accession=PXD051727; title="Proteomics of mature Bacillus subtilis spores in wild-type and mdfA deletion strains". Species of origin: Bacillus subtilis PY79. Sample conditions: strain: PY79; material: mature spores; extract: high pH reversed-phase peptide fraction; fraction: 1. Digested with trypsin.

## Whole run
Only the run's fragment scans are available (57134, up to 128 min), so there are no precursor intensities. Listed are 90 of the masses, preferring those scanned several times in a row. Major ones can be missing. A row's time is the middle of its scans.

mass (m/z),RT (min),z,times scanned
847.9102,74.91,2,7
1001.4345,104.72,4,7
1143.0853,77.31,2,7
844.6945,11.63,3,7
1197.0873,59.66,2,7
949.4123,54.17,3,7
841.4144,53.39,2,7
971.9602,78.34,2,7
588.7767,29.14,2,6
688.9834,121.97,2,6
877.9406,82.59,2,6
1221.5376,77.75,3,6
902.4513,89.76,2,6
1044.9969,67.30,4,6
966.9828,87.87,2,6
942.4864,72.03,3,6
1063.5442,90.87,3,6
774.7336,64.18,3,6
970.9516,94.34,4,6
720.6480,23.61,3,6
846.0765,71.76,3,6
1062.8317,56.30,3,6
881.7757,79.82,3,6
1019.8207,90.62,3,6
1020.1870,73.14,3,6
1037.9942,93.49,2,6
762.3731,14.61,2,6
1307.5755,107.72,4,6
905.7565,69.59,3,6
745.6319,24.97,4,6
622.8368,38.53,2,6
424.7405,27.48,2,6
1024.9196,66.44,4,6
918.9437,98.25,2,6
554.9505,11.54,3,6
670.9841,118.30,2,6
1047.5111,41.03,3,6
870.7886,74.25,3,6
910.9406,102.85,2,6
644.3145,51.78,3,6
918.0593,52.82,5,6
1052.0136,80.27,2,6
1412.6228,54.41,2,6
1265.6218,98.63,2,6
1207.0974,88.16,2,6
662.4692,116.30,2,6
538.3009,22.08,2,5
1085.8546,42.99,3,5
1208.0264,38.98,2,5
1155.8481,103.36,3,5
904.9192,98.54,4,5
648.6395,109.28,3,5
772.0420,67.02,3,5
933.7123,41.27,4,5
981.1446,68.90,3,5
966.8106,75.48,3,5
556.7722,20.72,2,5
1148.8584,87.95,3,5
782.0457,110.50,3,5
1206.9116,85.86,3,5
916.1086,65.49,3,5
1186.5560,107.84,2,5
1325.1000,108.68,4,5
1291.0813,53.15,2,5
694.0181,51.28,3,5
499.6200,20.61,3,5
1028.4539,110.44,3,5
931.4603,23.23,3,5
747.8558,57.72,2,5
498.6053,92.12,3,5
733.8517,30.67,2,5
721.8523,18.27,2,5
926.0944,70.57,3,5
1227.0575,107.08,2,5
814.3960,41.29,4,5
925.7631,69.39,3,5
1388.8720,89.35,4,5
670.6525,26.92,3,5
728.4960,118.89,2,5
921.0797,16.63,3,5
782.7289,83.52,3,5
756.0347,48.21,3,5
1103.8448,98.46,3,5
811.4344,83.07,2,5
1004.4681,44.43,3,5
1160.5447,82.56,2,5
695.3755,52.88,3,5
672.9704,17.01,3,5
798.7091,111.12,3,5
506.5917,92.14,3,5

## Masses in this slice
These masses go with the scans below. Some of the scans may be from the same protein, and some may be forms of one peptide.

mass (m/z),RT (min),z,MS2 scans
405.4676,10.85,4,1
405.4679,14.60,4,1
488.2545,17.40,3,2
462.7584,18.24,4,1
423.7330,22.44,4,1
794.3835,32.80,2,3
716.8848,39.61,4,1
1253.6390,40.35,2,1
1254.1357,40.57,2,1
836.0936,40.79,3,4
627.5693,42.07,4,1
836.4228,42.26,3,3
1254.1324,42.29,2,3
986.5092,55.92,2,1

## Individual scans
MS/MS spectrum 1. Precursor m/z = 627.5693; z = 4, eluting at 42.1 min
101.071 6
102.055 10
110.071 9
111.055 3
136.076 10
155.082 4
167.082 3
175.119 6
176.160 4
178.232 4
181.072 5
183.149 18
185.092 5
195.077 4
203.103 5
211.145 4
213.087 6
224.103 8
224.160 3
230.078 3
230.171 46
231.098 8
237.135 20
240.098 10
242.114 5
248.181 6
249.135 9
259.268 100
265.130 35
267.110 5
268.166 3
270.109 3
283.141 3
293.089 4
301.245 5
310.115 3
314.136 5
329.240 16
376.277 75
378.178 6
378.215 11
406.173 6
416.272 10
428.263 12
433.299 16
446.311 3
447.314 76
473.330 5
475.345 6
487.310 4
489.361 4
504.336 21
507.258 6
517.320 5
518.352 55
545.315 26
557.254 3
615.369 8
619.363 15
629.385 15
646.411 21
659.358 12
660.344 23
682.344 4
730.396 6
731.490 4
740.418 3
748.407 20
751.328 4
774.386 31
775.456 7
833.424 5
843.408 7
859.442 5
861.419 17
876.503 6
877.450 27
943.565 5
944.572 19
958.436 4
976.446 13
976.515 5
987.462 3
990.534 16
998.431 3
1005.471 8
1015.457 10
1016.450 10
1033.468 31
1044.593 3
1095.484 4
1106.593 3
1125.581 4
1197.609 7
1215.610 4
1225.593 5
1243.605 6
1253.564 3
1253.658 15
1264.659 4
Proposed peptide: [+229.1629]-VSEN[+0.9840]NSN[+0.9840]GPIGTTETEQAAK[+229.1629]
Match confidence: 60%
Runners-up: [+229.1629]-VSENN[+0.9840]SN[+0.9840]GPIGTTETEQAAK[+229.1629], probability 40%
Protein: Catalase X (katX, P94377)
Peak annotations under the best match: 376.277 = y1, 447.314 = y2, 224.160 = y2(2+), 518.352 = y3, 646.411 = y4, 775.456 = y5, 876.503 = y6, 1106.593 = y8, 1264.659 = y10, 329.240 = b1, 416.272 = b2, 545.315 = b3, 660.344 = b4, 774.386 = b5, 861.419 = b6, 976.446 = b7, 1033.468 = b8, 1243.605 = b10, 629.385 = y4-NH3, 843.408 = b6-H2O, 958.436 = b7-H2O, 1015.457 = b8-H2O, 1016.450 = b8-NH3, 1225.593 = b10-H2O, 301.245 = a1, 517.320 = a3, 833.424 = a6, 1005.471 = a8, 1215.610 = a10, 155.082 = internal-GP, 183.149 = internal-PI-CO, 185.092 = internal-TT-H2O, 203.103 = internal-TT, 211.145 = internal-PI, 213.087 = internal-TE-H2O, 230.078 = internal-N[+0.9840]N, 231.098 = internal-TE, 268.166 = internal-GPI, 270.109 = internal-N[+0.9840]GP, 101.071 = imm. Q, 102.055 = imm. E, 230.171 = tag ion

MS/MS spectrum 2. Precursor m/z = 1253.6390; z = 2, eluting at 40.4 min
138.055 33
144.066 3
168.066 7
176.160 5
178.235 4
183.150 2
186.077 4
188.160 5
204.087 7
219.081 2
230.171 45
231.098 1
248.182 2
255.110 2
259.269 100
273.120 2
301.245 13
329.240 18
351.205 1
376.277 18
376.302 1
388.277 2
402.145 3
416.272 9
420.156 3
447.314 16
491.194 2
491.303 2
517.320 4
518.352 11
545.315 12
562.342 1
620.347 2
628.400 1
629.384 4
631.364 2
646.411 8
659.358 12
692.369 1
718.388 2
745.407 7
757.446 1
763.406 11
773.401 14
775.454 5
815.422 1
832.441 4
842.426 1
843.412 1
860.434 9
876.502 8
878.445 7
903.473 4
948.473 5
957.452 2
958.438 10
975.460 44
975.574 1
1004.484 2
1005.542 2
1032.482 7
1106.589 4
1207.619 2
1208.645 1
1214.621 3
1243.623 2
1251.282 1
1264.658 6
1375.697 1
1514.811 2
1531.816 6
Proposed peptide: [+229.1629]-VSENNSN[+0.9840]GPIGTTETEQAAK[+229.1629]
Match confidence: 90%
Protein: Catalase X (katX, P94377)
Peak annotations: 376.277 = y1, 447.314 = y2, 518.352 = y3, 646.411 = y4, 775.454 = y5, 876.502 = y6, 1005.542 = y7, 1106.589 = y8, 1264.658 = y10, 1531.816 = y13, 329.240 = b1, 416.272 = b2, 545.315 = b3, 659.358 = b4, 773.401 = b5, 860.434 = b6, 975.460 = b7, 1032.482 = b8, 628.400 = y4-H2O, 629.384 = y4-NH3, 757.446 = y5-H2O, 815.422 = y14-NH3(2+), 842.426 = b6-H2O, 843.412 = b6-NH3, 957.452 = b7-H2O, 958.438 = b7-NH3, 301.245 = a1, 388.277 = a2, 517.320 = a3, 631.364 = a4, 745.407 = a5, 832.441 = a6, 1004.484 = a8, 231.098 = internal-TE, 230.171 = tag ion

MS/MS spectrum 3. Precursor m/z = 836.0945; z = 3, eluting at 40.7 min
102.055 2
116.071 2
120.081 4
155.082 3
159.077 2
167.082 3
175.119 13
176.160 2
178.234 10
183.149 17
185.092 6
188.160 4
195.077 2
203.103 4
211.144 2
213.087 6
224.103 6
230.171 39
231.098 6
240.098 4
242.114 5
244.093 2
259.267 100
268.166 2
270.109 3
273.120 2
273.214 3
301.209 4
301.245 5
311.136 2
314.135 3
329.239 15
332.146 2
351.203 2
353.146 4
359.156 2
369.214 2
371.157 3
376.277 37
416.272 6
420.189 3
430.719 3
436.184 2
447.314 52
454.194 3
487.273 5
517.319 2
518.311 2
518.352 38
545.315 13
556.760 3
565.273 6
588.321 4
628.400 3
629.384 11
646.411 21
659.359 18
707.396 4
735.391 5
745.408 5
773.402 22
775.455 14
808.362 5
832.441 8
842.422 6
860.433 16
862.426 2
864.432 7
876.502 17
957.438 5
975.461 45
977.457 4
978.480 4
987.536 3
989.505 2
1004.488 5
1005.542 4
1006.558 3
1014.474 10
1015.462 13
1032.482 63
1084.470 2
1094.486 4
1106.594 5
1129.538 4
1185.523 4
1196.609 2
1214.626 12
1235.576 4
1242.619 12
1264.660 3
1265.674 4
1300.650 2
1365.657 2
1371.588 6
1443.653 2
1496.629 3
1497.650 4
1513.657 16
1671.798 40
Same neutral mass as scan 2, in a different charge state and at about the same time. Shared peaks include that scan's y2, y3, y4, y5, y6, y7, y8 and y10.
Proposed peptide: [+229.1629]-VSENNSN[+0.9840]GPIGTTETEQAAK[+229.1629]
Match confidence: 99%
Protein: Catalase X (katX, P94377)
Peak annotations: 376.277 = y1, 447.314 = y2, 518.352 = y3, 646.411 = y4, 775.455 = y5, 876.502 = y6, 1005.542 = y7, 1106.594 = y8, 1264.660 = y10, 329.239 = b1, 416.272 = b2, 545.315 = b3, 659.359 = b4, 773.402 = b5, 860.433 = b6, 975.461 = b7, 1032.482 = b8, 1129.538 = b9, 1242.619 = b10, 628.400 = y4-H2O, 629.384 = y4-NH3, 987.536 = y7-H2O, 842.422 = b6-H2O, 1014.474 = b8-H2O, 1015.462 = b8-NH3, 301.245 = a1, 517.319 = a3, 745.408 = a5, 832.441 = a6, 1004.488 = a8, 1214.626 = a10, 155.082 = internal-GP, 159.077 = internal-GT, 183.149 = internal-PI-CO, 185.092 = internal-TT-H2O, 203.103 = internal-TT, 211.144 = internal-PI, 213.087 = internal-TE-H2O, 231.098 = internal-TE, 244.093 = internal-EN, 268.166 = internal-GPI, 270.109 = internal-N[+0.9840]GP, 314.135 = internal-TTE-H2O, 332.146 = internal-TTE, 359.156 = internal-TEQ, 369.214 = internal-PIGT, 102.055 = imm. E, 230.171 = tag ion, 1265.674 = y10 iso1

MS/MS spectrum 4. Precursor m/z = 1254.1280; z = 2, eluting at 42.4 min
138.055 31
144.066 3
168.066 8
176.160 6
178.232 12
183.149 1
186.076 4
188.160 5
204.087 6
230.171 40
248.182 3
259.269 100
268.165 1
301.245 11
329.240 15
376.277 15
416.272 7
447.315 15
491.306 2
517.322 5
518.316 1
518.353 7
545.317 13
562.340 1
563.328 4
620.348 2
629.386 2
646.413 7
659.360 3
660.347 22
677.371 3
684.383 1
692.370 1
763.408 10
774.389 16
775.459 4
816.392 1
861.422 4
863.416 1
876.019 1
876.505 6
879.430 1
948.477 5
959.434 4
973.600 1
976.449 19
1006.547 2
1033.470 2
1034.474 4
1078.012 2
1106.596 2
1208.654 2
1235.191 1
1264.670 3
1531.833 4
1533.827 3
Against scan 2, this peptide measures about 0.98 Da heavier. Recurring here: scan 2's y2, y3, y4, y5, y6, y8, y10 and y13. Moved by the same mass: scan 2's b4 to 660.347, b5 to 774.389, b6 to 861.422, b7 to 976.449, b8 to 1033.470.
Proposed peptide: [+229.1629]-VSEN[+0.9840]NSN[+0.9840]GPIGTTETEQAAK[+229.1629]
Match confidence: 60%
Runners-up: [+229.1629]-VSENN[+0.9840]SN[+0.9840]GPIGTTETEQAAK[+229.1629], probability 40%
Protein: Catalase X (katX, P94377)
Peak annotations under the best match: 376.277 = y1, 447.315 = y2, 518.353 = y3, 646.413 = y4, 775.459 = y5, 876.505 = y6, 1106.596 = y8, 1264.670 = y10, 1531.833 = y13, 329.240 = b1, 416.272 = b2, 545.317 = b3, 660.347 = b4, 774.389 = b5, 861.422 = b6, 976.449 = b7, 1033.470 = b8, 629.386 = y4-NH3, 301.245 = a1, 517.322 = a3, 268.165 = internal-GPI, 230.171 = tag ion

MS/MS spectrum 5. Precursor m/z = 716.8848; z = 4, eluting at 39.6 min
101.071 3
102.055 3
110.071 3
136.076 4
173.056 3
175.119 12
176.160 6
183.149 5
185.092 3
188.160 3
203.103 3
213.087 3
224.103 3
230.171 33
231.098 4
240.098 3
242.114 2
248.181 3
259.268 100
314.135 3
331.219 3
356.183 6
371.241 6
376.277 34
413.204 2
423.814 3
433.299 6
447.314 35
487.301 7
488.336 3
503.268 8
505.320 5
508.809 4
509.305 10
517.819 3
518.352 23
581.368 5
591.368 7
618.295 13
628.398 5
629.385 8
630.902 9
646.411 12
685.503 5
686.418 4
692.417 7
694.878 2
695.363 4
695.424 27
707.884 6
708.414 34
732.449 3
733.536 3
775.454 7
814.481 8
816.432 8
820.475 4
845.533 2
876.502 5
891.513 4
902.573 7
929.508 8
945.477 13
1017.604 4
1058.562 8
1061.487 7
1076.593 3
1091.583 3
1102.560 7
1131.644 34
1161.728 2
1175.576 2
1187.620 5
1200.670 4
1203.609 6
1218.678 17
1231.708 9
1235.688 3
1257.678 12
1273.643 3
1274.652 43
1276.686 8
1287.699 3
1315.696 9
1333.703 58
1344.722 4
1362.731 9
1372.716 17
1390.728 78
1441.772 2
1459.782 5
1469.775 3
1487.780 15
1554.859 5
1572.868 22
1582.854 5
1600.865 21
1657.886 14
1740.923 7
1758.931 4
Relative to scan 2, this peptide measures about 358.25 Da heavier. The peaks in common include scan 2's y1, y2, y3, y4, y5 and y6. Moved by the same mass: that scan's b4 to 1017.604 (b5 here), b5 to 1131.644 (b6 here), b6 to 1218.678 (b7 here), b7 to 1333.703 (b8 here), b8 to 1390.728 (b9 here).
Proposed peptide: [+229.1629]-K[+229.1629]VSEN[+0.9840]NSN[+0.9840]GPIGTTETEQAAK[+229.1629]
Match confidence: 95%
Protein: Catalase X (katX, P94377)
Peak annotations: 376.277 = y1, 447.314 = y2, 518.352 = y3, 646.411 = y4, 775.454 = y5, 876.502 = y6, 902.573 = b4, 1017.604 = b5, 509.305 = b5(2+), 1131.644 = b6, 1218.678 = b7, 1333.703 = b8, 1390.728 = b9, 1487.780 = b10, 1600.865 = b11, 1657.886 = b12, 1758.931 = b13, 628.398 = y4-H2O, 629.385 = y4-NH3, 1200.670 = b7-H2O, 1315.696 = b8-H2O, 1372.716 = b9-H2O, 1469.775 = b10-H2O, 1582.854 = b11-H2O, 1740.923 = b13-H2O, 1362.731 = a9, 1459.782 = a10, 1572.868 = a11, 173.056 = internal-N[+0.9840]G, 185.092 = internal-TT-H2O, 203.103 = internal-TT, 213.087 = internal-TE-H2O, 231.098 = internal-TE, 101.071 = imm. Q, 102.055 = imm. E, 230.171 = tag ion

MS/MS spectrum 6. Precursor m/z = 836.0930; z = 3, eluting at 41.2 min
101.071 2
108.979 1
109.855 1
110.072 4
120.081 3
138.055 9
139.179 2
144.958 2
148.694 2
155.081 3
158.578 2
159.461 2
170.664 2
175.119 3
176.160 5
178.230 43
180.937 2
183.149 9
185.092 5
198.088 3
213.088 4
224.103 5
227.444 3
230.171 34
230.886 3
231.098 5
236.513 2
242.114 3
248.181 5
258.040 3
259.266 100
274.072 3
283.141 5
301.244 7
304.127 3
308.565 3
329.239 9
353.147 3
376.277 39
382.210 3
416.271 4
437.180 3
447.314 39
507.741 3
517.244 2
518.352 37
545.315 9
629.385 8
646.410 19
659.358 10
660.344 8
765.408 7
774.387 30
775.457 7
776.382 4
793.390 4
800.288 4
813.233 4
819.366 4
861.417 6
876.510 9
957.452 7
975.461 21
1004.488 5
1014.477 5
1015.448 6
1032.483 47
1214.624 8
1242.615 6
The same precursor as scan 3. A modification may sit on another residue here, which would move the fragments between the two sites. The peaks in common include scan 3's b7, b8, b10, y1, y2, y3, y4 and y5.
Proposed peptide: [+229.1629]-VSENN[+0.9840]SNGPIGTTETEQAAK[+229.1629]
Match confidence: 60%
Runners-up: [+229.1629]-VSEN[+0.9840]NSNGPIGTTETEQAAK[+229.1629], probability 40%
Protein: Catalase X (katX, P94377)
Peak annotations under the best match: 376.277 = y1, 447.314 = y2, 518.352 = y3, 646.410 = y4, 775.457 = y5, 329.239 = b1, 416.271 = b2, 545.315 = b3, 659.358 = b4, 774.387 = b5, 861.417 = b6, 975.461 = b7, 1032.483 = b8, 1242.615 = b10, 629.385 = y4-NH3, 957.452 = b7-H2O, 1014.477 = b8-H2O, 1015.448 = b8-NH3, 301.244 = a1, 1004.488 = a8, 1214.624 = a10, 155.081 = internal-GP, 213.088 = internal-TE-H2O, 231.098 = internal-TE, 382.210 = internal-NGPI, 101.071 = imm. Q, 230.171 = tag ion

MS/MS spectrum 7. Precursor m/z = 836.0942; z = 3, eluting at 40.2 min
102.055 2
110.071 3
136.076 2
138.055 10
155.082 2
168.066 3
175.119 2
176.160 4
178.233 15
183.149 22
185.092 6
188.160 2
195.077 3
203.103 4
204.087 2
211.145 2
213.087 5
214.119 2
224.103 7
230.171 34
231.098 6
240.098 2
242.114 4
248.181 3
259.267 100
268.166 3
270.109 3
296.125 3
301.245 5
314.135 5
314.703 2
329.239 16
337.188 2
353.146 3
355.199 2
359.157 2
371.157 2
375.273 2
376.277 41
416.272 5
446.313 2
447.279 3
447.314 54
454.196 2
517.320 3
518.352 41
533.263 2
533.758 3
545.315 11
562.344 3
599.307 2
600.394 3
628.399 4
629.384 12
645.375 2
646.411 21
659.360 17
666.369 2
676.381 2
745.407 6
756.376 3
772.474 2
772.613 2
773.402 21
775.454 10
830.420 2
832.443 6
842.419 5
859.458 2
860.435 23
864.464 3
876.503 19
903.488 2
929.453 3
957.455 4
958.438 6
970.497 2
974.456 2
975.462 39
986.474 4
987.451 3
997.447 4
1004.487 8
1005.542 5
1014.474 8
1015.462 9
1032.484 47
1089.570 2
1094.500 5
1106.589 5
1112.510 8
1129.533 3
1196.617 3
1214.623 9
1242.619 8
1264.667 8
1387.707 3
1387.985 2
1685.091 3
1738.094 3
Same precursor as scan 3. The peaks in common include scan 3's y2, y3, y4, y5, y6, y7, y8 and y10.
Proposed peptide: [+229.1629]-VSENNSN[+0.9840]GPIGTTETEQAAK[+229.1629]
Match confidence: 99%
Protein: Catalase X (katX, P94377)
Peak annotations: 376.277 = y1, 447.314 = y2, 518.352 = y3, 646.411 = y4, 775.454 = y5, 876.503 = y6, 1005.542 = y7, 1106.589 = y8, 1264.667 = y10, 329.239 = b1, 416.272 = b2, 545.315 = b3, 659.360 = b4, 773.402 = b5, 860.435 = b6, 975.462 = b7, 1032.484 = b8, 1129.533 = b9, 1242.619 = b10, 628.399 = y4-H2O, 629.384 = y4-NH3, 1089.570 = y8-NH3, 756.376 = b5-NH3, 842.419 = b6-H2O, 957.455 = b7-H2O, 958.438 = b7-NH3, 1014.474 = b8-H2O, 1015.462 = b8-NH3, 1112.510 = b9-NH3, 301.245 = a1, 517.320 = a3, 745.407 = a5, 832.443 = a6, 1004.487 = a8, 1214.623 = a10, 830.420 = precursor-NH3(3+), 155.082 = internal-GP, 183.149 = internal-PI-CO, 185.092 = internal-TT-H2O, 203.103 = internal-TT, 211.145 = internal-PI, 213.087 = internal-TE-H2O, 231.098 = internal-TE, 268.166 = internal-GPI, 270.109 = internal-N[+0.9840]GP, 359.157 = internal-TEQ, 599.307 = internal-PIGTTE, 102.055 = imm. E, 230.171 = tag ion

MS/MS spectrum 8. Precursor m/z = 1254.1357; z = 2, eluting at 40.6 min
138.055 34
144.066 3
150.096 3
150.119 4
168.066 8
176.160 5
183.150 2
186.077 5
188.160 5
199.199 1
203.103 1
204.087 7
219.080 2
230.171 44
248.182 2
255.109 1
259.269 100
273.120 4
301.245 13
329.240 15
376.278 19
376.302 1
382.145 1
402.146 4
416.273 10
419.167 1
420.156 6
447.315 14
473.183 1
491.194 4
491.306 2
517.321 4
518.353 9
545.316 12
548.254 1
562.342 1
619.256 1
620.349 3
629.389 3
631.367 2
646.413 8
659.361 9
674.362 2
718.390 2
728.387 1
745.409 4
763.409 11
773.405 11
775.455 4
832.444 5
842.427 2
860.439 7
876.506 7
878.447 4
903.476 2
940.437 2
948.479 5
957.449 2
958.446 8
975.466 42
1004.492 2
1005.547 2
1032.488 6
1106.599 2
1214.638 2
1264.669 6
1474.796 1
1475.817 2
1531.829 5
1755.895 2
Proposed peptide: [+229.1629]-VSENNSN[+0.9840]GPIGTTETEQAAK[+229.1629] as its M+1 isotope
Match confidence: 90%
Protein: Catalase X (katX, P94377)
Peak annotations: 376.278 = y1, 447.315 = y2, 518.353 = y3, 646.413 = y4, 775.455 = y5, 876.506 = y6, 1005.547 = y7, 1106.599 = y8, 1264.669 = y10, 1474.796 = y12, 1531.829 = y13, 329.240 = b1, 416.273 = b2, 545.316 = b3, 659.361 = b4, 773.405 = b5, 860.439 = b6, 975.466 = b7, 1032.488 = b8, 629.389 = y4-NH3, 842.427 = b6-H2O, 957.449 = b7-H2O, 958.446 = b7-NH3, 301.245 = a1, 517.321 = a3, 631.367 = a4, 745.409 = a5, 832.444 = a6, 1004.492 = a8, 203.103 = internal-TT, 230.171 = tag ion

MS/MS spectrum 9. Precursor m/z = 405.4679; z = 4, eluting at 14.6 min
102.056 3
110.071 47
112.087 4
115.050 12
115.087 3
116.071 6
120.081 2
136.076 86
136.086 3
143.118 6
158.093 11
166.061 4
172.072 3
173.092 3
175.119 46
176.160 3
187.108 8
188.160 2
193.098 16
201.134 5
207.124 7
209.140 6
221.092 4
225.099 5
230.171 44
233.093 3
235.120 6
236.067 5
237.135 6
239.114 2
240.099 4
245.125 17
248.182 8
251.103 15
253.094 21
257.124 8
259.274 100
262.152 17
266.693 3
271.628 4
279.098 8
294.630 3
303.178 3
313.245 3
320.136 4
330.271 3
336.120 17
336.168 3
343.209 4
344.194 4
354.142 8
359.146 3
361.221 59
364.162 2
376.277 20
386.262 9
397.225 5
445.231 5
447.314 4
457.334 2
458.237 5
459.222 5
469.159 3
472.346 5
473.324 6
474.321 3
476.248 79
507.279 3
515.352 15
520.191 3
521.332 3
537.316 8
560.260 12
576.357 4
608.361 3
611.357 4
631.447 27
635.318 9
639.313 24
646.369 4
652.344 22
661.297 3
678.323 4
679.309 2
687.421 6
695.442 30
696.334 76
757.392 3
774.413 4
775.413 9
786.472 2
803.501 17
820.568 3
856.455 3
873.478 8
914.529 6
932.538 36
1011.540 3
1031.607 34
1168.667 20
Proposed peptide: DHTPHVEGDVK[+229.1629]R
Match confidence: 99%
Protein: Catalase X (katX, P94377)
Peak annotations: 175.119 = y1, 266.693 = y2(2+), 631.447 = y3, 803.501 = y5, 932.538 = y6, 1031.607 = y7, 1168.667 = y8, 253.094 = b2, 354.142 = b3, 294.630 = b5(2+), 158.093 = y1-NH3, 515.352 = y2-NH3, 786.472 = y5-NH3, 914.529 = y6-H2O, 225.099 = a2, 336.168 = internal-HTP, 102.056 = imm. E, 110.071 = imm. H, 112.087 = imm. R-NH3, 230.171 = tag ion

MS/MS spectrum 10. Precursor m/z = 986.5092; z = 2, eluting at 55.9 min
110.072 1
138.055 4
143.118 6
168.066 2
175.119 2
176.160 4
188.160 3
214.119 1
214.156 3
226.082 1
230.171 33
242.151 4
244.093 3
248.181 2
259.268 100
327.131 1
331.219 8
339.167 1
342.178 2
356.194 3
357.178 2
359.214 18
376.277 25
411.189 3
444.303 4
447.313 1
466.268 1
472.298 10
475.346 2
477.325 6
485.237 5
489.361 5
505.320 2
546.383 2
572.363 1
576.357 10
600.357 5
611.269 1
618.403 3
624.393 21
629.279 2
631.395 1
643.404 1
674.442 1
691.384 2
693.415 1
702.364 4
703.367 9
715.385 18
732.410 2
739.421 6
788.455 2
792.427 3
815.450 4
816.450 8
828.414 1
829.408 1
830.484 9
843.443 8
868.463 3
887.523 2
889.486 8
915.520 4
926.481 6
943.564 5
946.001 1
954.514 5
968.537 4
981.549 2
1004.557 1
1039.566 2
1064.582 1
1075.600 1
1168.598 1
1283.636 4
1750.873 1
Proposed peptide: [+229.1629]-EIQDQM[+15.9949]IEN[+0.9840]FTK[+229.1629] as its M+1 isotope
Match confidence: 90%
Protein: Catalase X (katX, P94377)
Peak annotations: 376.277 = y1, 477.325 = y2, 624.393 = y3, 739.421 = y4, 868.463 = y5, 981.549 = y6, 359.214 = b1, 472.298 = b2, 600.357 = b3, 715.385 = b4, 843.443 = b5, 1064.582 = y7-CH4SO, 926.481 = b6-CH4SO, 1039.566 = b7-CH4SO, 1283.636 = b9-CH4SO, 331.219 = a1, 444.303 = a2, 572.363 = a3, 815.450 = a5, 357.178 = internal-IQD, 485.237 = internal-IQDQ, 230.171 = tag ion, 816.450 = a5 iso1

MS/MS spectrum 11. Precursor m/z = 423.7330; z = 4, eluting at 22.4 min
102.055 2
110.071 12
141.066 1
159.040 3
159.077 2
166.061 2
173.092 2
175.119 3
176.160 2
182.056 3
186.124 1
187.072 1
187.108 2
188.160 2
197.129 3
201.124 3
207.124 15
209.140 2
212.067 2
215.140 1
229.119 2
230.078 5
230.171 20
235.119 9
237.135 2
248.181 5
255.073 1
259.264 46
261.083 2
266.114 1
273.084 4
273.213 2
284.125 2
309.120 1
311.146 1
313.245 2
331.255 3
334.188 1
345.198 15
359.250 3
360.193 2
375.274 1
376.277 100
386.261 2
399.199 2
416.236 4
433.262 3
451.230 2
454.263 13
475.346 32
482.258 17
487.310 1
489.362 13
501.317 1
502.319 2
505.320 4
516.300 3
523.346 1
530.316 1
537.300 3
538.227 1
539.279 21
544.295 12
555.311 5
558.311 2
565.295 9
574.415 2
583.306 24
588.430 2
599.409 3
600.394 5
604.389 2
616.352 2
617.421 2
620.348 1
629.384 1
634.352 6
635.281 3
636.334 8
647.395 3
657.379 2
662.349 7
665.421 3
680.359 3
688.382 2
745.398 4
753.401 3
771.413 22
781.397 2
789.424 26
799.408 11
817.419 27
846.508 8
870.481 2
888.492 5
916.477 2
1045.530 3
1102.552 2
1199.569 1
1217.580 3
Proposed peptide: [+229.1629]-DHTPHVEGDVK[+229.1629]
Match confidence: 99%
Protein: Catalase X (katX, P94377)
Peak annotations: 376.277 = y1, 475.346 = y2, 647.395 = y4, 555.311 = y8(2+), 345.198 = b1, 482.258 = b2, 583.306 = b3, 680.359 = b4, 817.419 = b5, 1045.530 = b7, 1102.552 = b8, 1217.580 = b9, 359.250 = y1-NH3, 629.384 = y4-H2O, 565.295 = b3-H2O, 662.349 = b4-H2O, 799.408 = b5-H2O, 1199.569 = b9-H2O, 454.263 = a2, 789.424 = a5, 159.077 = internal-EG-CO, 187.072 = internal-EG, 201.124 = internal-VE-CO, 207.124 = internal-PH-CO, 209.140 = internal-HV-CO, 229.119 = internal-VE, 235.119 = internal-PH, 237.135 = internal-HV, 334.188 = internal-PHV, 635.281 = internal-PHVEGD, 102.055 = imm. E, 110.071 = imm. H, 230.171 = tag ion

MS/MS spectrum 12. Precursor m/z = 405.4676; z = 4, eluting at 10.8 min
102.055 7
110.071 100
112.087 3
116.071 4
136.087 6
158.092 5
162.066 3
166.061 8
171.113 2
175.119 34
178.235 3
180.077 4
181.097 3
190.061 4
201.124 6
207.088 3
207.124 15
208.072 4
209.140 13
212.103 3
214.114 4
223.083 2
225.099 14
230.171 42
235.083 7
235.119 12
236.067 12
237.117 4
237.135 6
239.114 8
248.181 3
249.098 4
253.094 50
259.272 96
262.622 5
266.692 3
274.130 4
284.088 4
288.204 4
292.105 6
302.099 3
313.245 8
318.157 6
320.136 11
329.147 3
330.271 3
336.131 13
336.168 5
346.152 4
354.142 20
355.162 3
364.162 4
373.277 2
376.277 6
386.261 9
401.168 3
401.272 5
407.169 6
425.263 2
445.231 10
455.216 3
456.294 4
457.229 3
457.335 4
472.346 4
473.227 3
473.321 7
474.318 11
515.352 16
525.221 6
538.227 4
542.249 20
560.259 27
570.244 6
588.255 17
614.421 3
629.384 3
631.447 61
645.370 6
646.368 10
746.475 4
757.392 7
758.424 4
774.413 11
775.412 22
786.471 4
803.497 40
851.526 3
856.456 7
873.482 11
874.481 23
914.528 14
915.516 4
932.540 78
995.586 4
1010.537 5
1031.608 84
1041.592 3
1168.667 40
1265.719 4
Same precursor as scan 9, but 4 min earlier. Shared peaks include scan 9's b3, y1, y2(2+), y3, y5, y6, y7 and y8.
Proposed peptide: DHTPHVEGDVK[+229.1629]R
Match confidence: 98%
Protein: Catalase X (katX, P94377)
Peak annotations: 175.119 = y1, 266.692 = y2(2+), 631.447 = y3, 746.475 = y4, 803.497 = y5, 932.540 = y6, 1031.608 = y7, 1168.667 = y8, 1265.719 = y9, 253.094 = b2, 354.142 = b3, 588.255 = b5, 158.092 = y1-NH3, 515.352 = y2-NH3, 614.421 = y3-NH3, 786.471 = y5-NH3, 914.528 = y6-H2O, 915.516 = y6-NH3, 235.083 = b2-H2O, 336.131 = b3-H2O, 570.244 = b5-H2O, 225.099 = a2, 560.259 = a5, 207.124 = internal-PH-CO, 209.140 = internal-HV-CO, 235.119 = internal-PH, 237.135 = internal-HV, 239.114 = internal-HT, 284.088 = internal-EGD-H2O, 302.099 = internal-EGD, 318.157 = internal-HTP-H2O, 336.168 = internal-HTP, 401.168 = internal-VEGD, 457.335 = internal-VK[+229.1629], 473.227 = internal-HTPH, 629.384 = internal-GDVK[+229.1629], 102.055 = imm. E, 110.071 = imm. H, 112.087 = imm. R-NH3, 230.171 = tag ion

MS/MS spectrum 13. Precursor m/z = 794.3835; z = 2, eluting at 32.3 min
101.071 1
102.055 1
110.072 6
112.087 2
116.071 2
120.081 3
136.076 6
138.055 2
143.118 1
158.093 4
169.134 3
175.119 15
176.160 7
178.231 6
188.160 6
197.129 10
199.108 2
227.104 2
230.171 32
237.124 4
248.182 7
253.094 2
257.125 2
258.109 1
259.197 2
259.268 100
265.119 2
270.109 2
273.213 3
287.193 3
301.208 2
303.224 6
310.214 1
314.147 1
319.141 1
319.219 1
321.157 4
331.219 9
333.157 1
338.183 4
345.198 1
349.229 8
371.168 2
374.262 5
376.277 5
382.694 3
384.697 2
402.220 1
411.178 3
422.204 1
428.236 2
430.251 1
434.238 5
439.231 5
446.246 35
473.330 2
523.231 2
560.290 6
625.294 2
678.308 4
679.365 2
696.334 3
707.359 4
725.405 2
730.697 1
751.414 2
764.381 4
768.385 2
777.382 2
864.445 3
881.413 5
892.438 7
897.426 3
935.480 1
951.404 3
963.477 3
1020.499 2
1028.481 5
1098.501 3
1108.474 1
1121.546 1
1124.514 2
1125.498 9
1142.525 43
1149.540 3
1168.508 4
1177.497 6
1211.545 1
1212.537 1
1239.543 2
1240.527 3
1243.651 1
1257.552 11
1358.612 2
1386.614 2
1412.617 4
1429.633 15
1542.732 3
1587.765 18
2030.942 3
Proposed peptide: [+229.1629]-TN[+0.9840]NFGQAGETYR
Match confidence: 99%
Protein: Catalase X (katX, P94377)
Peak annotations: 175.119 = y1, 338.183 = y2, 439.231 = y3, 625.294 = y5, 696.334 = y6, 881.413 = y8, 1028.481 = y9, 1142.525 = y10, 1257.552 = y11, 331.219 = b1, 446.246 = b2, 560.290 = b3, 707.359 = b4, 764.381 = b5, 892.438 = b6, 963.477 = b7, 1020.499 = b8, 1149.540 = b9, 158.093 = y1-NH3, 321.157 = y2-NH3, 422.204 = y3-NH3, 1124.514 = y10-H2O, 1125.498 = y10-NH3, 1239.543 = y11-H2O, 1240.527 = y11-NH3, 428.236 = b2-H2O, 303.224 = a1, 679.365 = a4, 864.445 = a6, 935.480 = a7, 1121.546 = a9, 1587.765 = precursor, 257.125 = internal-GQA, 258.109 = internal-AGE, 314.147 = internal-GQAG, 319.141 = internal-NFG, 333.157 = internal-FGQ, 101.071 = imm. Q, 102.055 = imm. E, 112.087 = imm. R-NH3, 120.081 = imm. F, 136.076 = imm. Y, 230.171 = tag ion

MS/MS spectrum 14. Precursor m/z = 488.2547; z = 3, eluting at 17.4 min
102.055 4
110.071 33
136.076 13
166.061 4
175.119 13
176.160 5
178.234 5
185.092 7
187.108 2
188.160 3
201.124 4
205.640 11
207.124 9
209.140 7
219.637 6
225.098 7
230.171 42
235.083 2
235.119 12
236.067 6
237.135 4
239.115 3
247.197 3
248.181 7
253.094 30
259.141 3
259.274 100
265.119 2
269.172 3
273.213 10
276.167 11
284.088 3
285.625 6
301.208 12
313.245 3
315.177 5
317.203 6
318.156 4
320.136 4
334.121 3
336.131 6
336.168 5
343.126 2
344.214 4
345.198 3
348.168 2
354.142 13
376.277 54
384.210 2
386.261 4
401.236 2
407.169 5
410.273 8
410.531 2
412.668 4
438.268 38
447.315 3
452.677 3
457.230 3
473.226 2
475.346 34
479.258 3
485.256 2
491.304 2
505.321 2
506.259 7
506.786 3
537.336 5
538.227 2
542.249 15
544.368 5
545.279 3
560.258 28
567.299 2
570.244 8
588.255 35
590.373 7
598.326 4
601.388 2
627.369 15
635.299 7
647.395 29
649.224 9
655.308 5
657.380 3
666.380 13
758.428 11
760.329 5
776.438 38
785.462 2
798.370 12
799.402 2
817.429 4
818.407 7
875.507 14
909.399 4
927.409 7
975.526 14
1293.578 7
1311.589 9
Against scan 11, the neutral mass is about 229.16 Da lighter. The peaks in common include scan 11's y1, y2 and y4. Moved by the same mass: scan 11's b2 to 253.094, b3 to 354.142, b5 to 588.255.
Proposed peptide: DHTPHVEGDVK[+229.1629]
Match confidence: 99%
Protein: Catalase X (katX, P94377)
Peak annotations: 376.277 = y1, 475.346 = y2, 590.373 = y3, 647.395 = y4, 776.438 = y5, 875.507 = y6, 506.786 = y7(2+), 253.094 = b2, 354.142 = b3, 588.255 = b5, 758.428 = y5-H2O, 235.083 = b2-H2O, 336.131 = b3-H2O, 570.244 = b5-H2O, 285.625 = b5-H2O(2+), 225.098 = a2, 560.258 = a5, 318.156 = internal-HTP-H2O, 336.168 = internal-HTP, 473.226 = internal-HTPH, 102.055 = imm. E, 110.071 = imm. H, 230.171 = tag ion

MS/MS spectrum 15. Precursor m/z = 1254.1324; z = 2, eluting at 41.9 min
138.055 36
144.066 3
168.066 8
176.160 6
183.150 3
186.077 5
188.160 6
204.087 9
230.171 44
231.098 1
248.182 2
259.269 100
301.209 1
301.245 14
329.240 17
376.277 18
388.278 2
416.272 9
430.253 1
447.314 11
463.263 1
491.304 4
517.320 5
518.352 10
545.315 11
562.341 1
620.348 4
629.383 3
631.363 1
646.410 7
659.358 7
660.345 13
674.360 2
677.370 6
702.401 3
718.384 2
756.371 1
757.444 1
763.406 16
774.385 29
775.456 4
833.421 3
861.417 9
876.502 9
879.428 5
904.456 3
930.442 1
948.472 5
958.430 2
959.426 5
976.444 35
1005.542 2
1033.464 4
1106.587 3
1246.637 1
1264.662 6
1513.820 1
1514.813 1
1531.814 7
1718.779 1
Compared with scan 2, the neutral mass is about 0.99 Da heavier. Recurring here: that scan's y3, y4, y5, y6, y7, y8, y10 and y13. Moved by the same mass: that scan's b4 to 660.345, b5 to 774.385, b6 to 861.417, b7 to 976.444, b8 to 1033.464.
Proposed peptide: [+229.1629]-VSEN[+0.9840]NSN[+0.9840]GPIGTTETEQAAK[+229.1629]
Match confidence: 50%
Runners-up: [+229.1629]-VSENN[+0.9840]SN[+0.9840]GPIGTTETEQAAK[+229.1629], probability 50%
Protein: Catalase X (katX, P94377)
Peak annotations under the best match: 376.277 = y1, 447.314 = y2, 518.352 = y3, 646.410 = y4, 775.456 = y5, 876.502 = y6, 1005.542 = y7, 1106.587 = y8, 1264.662 = y10, 1531.814 = y13, 329.240 = b1, 416.272 = b2, 545.315 = b3, 660.345 = b4, 774.385 = b5, 861.417 = b6, 976.444 = b7, 1033.464 = b8, 629.383 = y4-NH3, 757.444 = y5-H2O, 1513.820 = y13-H2O, 756.371 = b5-H2O, 958.430 = b7-H2O, 959.426 = b7-NH3, 301.245 = a1, 388.278 = a2, 517.320 = a3, 833.421 = a6, 231.098 = internal-TE, 230.171 = tag ion, 1514.813 = y13-H2O iso1

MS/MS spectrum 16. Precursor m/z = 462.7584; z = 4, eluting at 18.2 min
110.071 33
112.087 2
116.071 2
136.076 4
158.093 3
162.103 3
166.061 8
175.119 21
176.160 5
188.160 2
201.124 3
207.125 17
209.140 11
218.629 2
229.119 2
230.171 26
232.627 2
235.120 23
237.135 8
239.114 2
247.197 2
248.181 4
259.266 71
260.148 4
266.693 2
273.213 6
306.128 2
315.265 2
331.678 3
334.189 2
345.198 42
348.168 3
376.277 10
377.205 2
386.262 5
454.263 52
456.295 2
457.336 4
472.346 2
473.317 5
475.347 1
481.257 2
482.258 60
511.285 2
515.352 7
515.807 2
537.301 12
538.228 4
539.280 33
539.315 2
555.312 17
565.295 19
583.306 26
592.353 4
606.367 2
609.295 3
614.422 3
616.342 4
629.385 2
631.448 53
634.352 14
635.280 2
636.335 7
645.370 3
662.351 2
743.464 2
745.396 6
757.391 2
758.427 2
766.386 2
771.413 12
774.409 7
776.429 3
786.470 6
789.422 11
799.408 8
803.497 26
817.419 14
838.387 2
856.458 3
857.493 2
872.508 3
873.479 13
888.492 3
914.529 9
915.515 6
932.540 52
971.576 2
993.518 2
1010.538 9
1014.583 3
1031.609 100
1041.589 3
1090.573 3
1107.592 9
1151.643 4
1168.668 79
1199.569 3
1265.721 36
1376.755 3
Relative to scan 9, this peptide measures about 229.16 Da heavier. The peaks in common include that scan's y1, y2(2+), y3, y5, y6, y7 and y8. Shifted by that mass: scan 9's b2 to 482.258, b3 to 583.306.
Proposed peptide: [+229.1629]-DHTPHVEGDVK[+229.1629]R
Match confidence: 99%
Protein: Catalase X (katX, P94377)
Peak annotations: 175.119 = y1, 266.693 = y2(2+), 631.448 = y3, 803.497 = y5, 932.540 = y6, 1031.609 = y7, 1168.668 = y8, 1265.721 = y9, 345.198 = b1, 482.258 = b2, 583.306 = b3, 817.419 = b5, 609.295 = b9(2+), 158.093 = y1-NH3, 515.352 = y2-NH3, 614.422 = y3-NH3, 786.470 = y5-NH3, 914.529 = y6-H2O, 915.515 = y6-NH3, 1014.583 = y7-NH3, 1151.643 = y8-NH3, 232.627 = b2-H2O(2+), 565.295 = b3-H2O, 662.351 = b4-H2O, 331.678 = b4-H2O(2+), 799.408 = b5-H2O, 1199.569 = b9-H2O, 454.263 = a2, 555.312 = a3, 789.422 = a5, 201.124 = internal-VE-CO, 207.125 = internal-PH-CO, 209.140 = internal-HV-CO, 229.119 = internal-VE, 235.120 = internal-PH, 237.135 = internal-HV, 239.114 = internal-HT, 334.189 = internal-PHV, 457.336 = internal-VK[+229.1629], 629.385 = internal-GDVK[+229.1629], 635.280 = internal-PHVEGD, 110.071 = imm. H, 112.087 = imm. R-NH3, 230.171 = tag ion

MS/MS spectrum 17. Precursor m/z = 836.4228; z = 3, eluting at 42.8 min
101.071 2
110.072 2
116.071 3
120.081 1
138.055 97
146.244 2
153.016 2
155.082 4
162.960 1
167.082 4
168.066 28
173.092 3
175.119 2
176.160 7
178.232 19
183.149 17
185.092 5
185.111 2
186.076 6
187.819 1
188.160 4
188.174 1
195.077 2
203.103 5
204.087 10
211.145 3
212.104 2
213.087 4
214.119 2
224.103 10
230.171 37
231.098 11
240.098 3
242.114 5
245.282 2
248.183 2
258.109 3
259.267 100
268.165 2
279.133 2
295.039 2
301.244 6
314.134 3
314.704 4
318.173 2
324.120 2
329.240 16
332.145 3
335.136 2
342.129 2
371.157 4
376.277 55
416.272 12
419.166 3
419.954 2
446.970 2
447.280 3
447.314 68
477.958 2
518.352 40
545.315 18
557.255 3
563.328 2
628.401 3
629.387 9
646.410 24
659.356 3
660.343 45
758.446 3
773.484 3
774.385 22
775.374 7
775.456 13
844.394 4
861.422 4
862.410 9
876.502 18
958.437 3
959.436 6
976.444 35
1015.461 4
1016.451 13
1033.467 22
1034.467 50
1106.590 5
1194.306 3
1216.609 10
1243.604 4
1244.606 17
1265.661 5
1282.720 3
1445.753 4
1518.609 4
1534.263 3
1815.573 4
Compared with scan 2, this peptide measures about 0.98 Da heavier. The peaks in common include that scan's b3, y1, y2, y3, y4, y5, y6 and y8. Moved by the same mass: that scan's b4 to 660.343, b5 to 774.385, b6 to 861.422, b7 to 976.444, b8 to 1033.467.
Proposed peptide: [+229.1629]-VSEN[+0.9840]NSN[+0.9840]GPIGTTETEQAAK[+229.1629]
Match confidence: 85%
Runners-up: [+229.1629]-VSENN[+0.9840]SN[+0.9840]GPIGTTETEQAAK[+229.1629], probability 10%
Protein: Catalase X (katX, P94377)
Peak annotations under the best match: 376.277 = y1, 447.314 = y2, 518.352 = y3, 646.410 = y4, 775.456 = y5, 876.502 = y6, 1106.590 = y8, 329.240 = b1, 416.272 = b2, 545.315 = b3, 660.343 = b4, 774.385 = b5, 861.422 = b6, 976.444 = b7, 1033.467 = b8, 1243.604 = b10, 628.401 = y4-H2O, 629.387 = y4-NH3, 844.394 = b6-NH3, 958.437 = b7-H2O, 1015.461 = b8-H2O, 301.244 = a1, 155.082 = internal-GP, 183.149 = internal-PI-CO, 185.092 = internal-TT-H2O, 203.103 = internal-TT, 211.145 = internal-PI, 213.087 = internal-TE-H2O, 231.098 = internal-TE, 240.098 = internal-EQ-H2O, 258.109 = internal-EQ, 268.165 = internal-GPI, 314.134 = internal-TTE-H2O, 332.145 = internal-TTE, 101.071 = imm. Q, 230.171 = tag ion

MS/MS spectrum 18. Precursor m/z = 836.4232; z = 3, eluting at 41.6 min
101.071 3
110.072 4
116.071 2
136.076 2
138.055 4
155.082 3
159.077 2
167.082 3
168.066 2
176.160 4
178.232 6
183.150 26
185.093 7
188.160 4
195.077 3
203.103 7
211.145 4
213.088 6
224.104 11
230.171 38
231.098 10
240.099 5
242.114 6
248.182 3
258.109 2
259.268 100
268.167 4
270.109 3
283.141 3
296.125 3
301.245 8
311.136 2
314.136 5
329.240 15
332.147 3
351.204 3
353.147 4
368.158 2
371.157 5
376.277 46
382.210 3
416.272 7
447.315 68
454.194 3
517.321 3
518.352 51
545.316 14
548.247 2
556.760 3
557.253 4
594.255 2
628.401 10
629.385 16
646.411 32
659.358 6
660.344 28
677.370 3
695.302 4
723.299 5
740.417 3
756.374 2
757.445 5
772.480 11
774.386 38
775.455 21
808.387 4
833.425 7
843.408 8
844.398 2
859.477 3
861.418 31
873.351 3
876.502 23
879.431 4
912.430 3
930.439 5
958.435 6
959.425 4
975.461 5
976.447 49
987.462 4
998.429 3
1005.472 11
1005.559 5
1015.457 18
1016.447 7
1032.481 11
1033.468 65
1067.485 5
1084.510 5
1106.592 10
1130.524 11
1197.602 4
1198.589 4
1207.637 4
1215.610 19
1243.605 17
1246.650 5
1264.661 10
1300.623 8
Same precursor as scan 17. Shared peaks include that scan's b10, y1, y2, y3, y4, y5, y6 and y8.
Proposed peptide: [+229.1629]-VSEN[+0.9840]NSN[+0.9840]GPIGTTETEQAAK[+229.1629]
Match confidence: 65%
Runners-up: [+229.1629]-VSENN[+0.9840]SN[+0.9840]GPIGTTETEQAAK[+229.1629], probability 35%
Protein: Catalase X (katX, P94377)
Peak annotations under the best match: 376.277 = y1, 447.315 = y2, 518.352 = y3, 646.411 = y4, 775.455 = y5, 876.502 = y6, 1106.592 = y8, 1207.637 = y9, 1264.661 = y10, 329.240 = b1, 416.272 = b2, 545.316 = b3, 660.344 = b4, 774.386 = b5, 861.418 = b6, 976.447 = b7, 1033.468 = b8, 1130.524 = b9, 1243.605 = b10, 1300.623 = b11, 628.401 = y4-H2O, 629.385 = y4-NH3, 757.445 = y5-H2O, 859.477 = y6-NH3, 1246.650 = y10-H2O, 756.374 = b5-H2O, 843.408 = b6-H2O, 844.398 = b6-NH3, 958.435 = b7-H2O, 959.425 = b7-NH3, 1015.457 = b8-H2O, 1016.447 = b8-NH3, 301.245 = a1, 517.321 = a3, 833.425 = a6, 1005.472 = a8, 1215.610 = a10, 155.082 = internal-GP, 159.077 = internal-GT, 183.150 = internal-PI-CO, 185.093 = internal-TT-H2O, 203.103 = internal-TT, 211.145 = internal-PI, 213.088 = internal-TE-H2O, 231.098 = internal-TE, 240.099 = internal-EQ-H2O, 258.109 = internal-EQ, 268.167 = internal-GPI, 270.109 = internal-N[+0.9840]GP, 314.136 = internal-TTE-H2O, 332.147 = internal-TTE, 101.071 = imm. Q, 230.171 = tag ion

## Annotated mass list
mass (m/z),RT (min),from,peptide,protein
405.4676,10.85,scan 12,DHTPHVEGDVK[+229.1629]R,katX
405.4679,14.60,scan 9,DHTPHVEGDVK[+229.1629]R,katX
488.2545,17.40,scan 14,DHTPHVEGDVK[+229.1629],katX
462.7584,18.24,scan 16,[+229.1629]-DHTPHVEGDVK[+229.1629]R,katX
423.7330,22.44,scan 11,[+229.1629]-DHTPHVEGDVK[+229.1629],katX
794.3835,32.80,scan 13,[+229.1629]-TN[+0.9840]NFGQAGETYR,katX
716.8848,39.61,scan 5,[+229.1629]-K[+229.1629]VSEN[+0.9840]NSN[+0.9840]GPIGTTETEQAAK[+229.1629],katX
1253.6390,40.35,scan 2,[+229.1629]-VSENNSN[+0.9840]GPIGTTETEQAAK[+229.1629],katX
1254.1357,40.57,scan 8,[+229.1629]-VSENNSN[+0.9840]GPIGTTETEQAAK[+229.1629] as its M+1 isotope,katX
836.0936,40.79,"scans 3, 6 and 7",[+229.1629]-VSENNSN[+0.9840]GPIGTTETEQAAK[+229.1629],katX
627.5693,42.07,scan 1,[+229.1629]-VSEN[+0.9840]NSN[+0.9840]GPIGTTETEQAAK[+229.1629] (site uncertain),katX
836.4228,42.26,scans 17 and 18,[+229.1629]-VSEN[+0.9840]NSN[+0.9840]GPIGTTETEQAAK[+229.1629] (site uncertain),katX
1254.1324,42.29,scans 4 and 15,[+229.1629]-VSEN[+0.9840]NSN[+0.9840]GPIGTTETEQAAK[+229.1629] (site uncertain),katX
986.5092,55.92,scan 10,[+229.1629]-EIQDQM[+15.9949]IEN[+0.9840]FTK[+229.1629] as its M+1 isotope,katX

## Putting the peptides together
- Scans 1, 2, 3, 4, 5, 6, 7, 8, 9, 10, 11, 12, 13, 14, 15, 16, 17 and 18: 6 peptides of Catalase X (katX, P94377). These scans cover residues 437-448, 454-465, 489-500 and 515-535 of its 547 residues.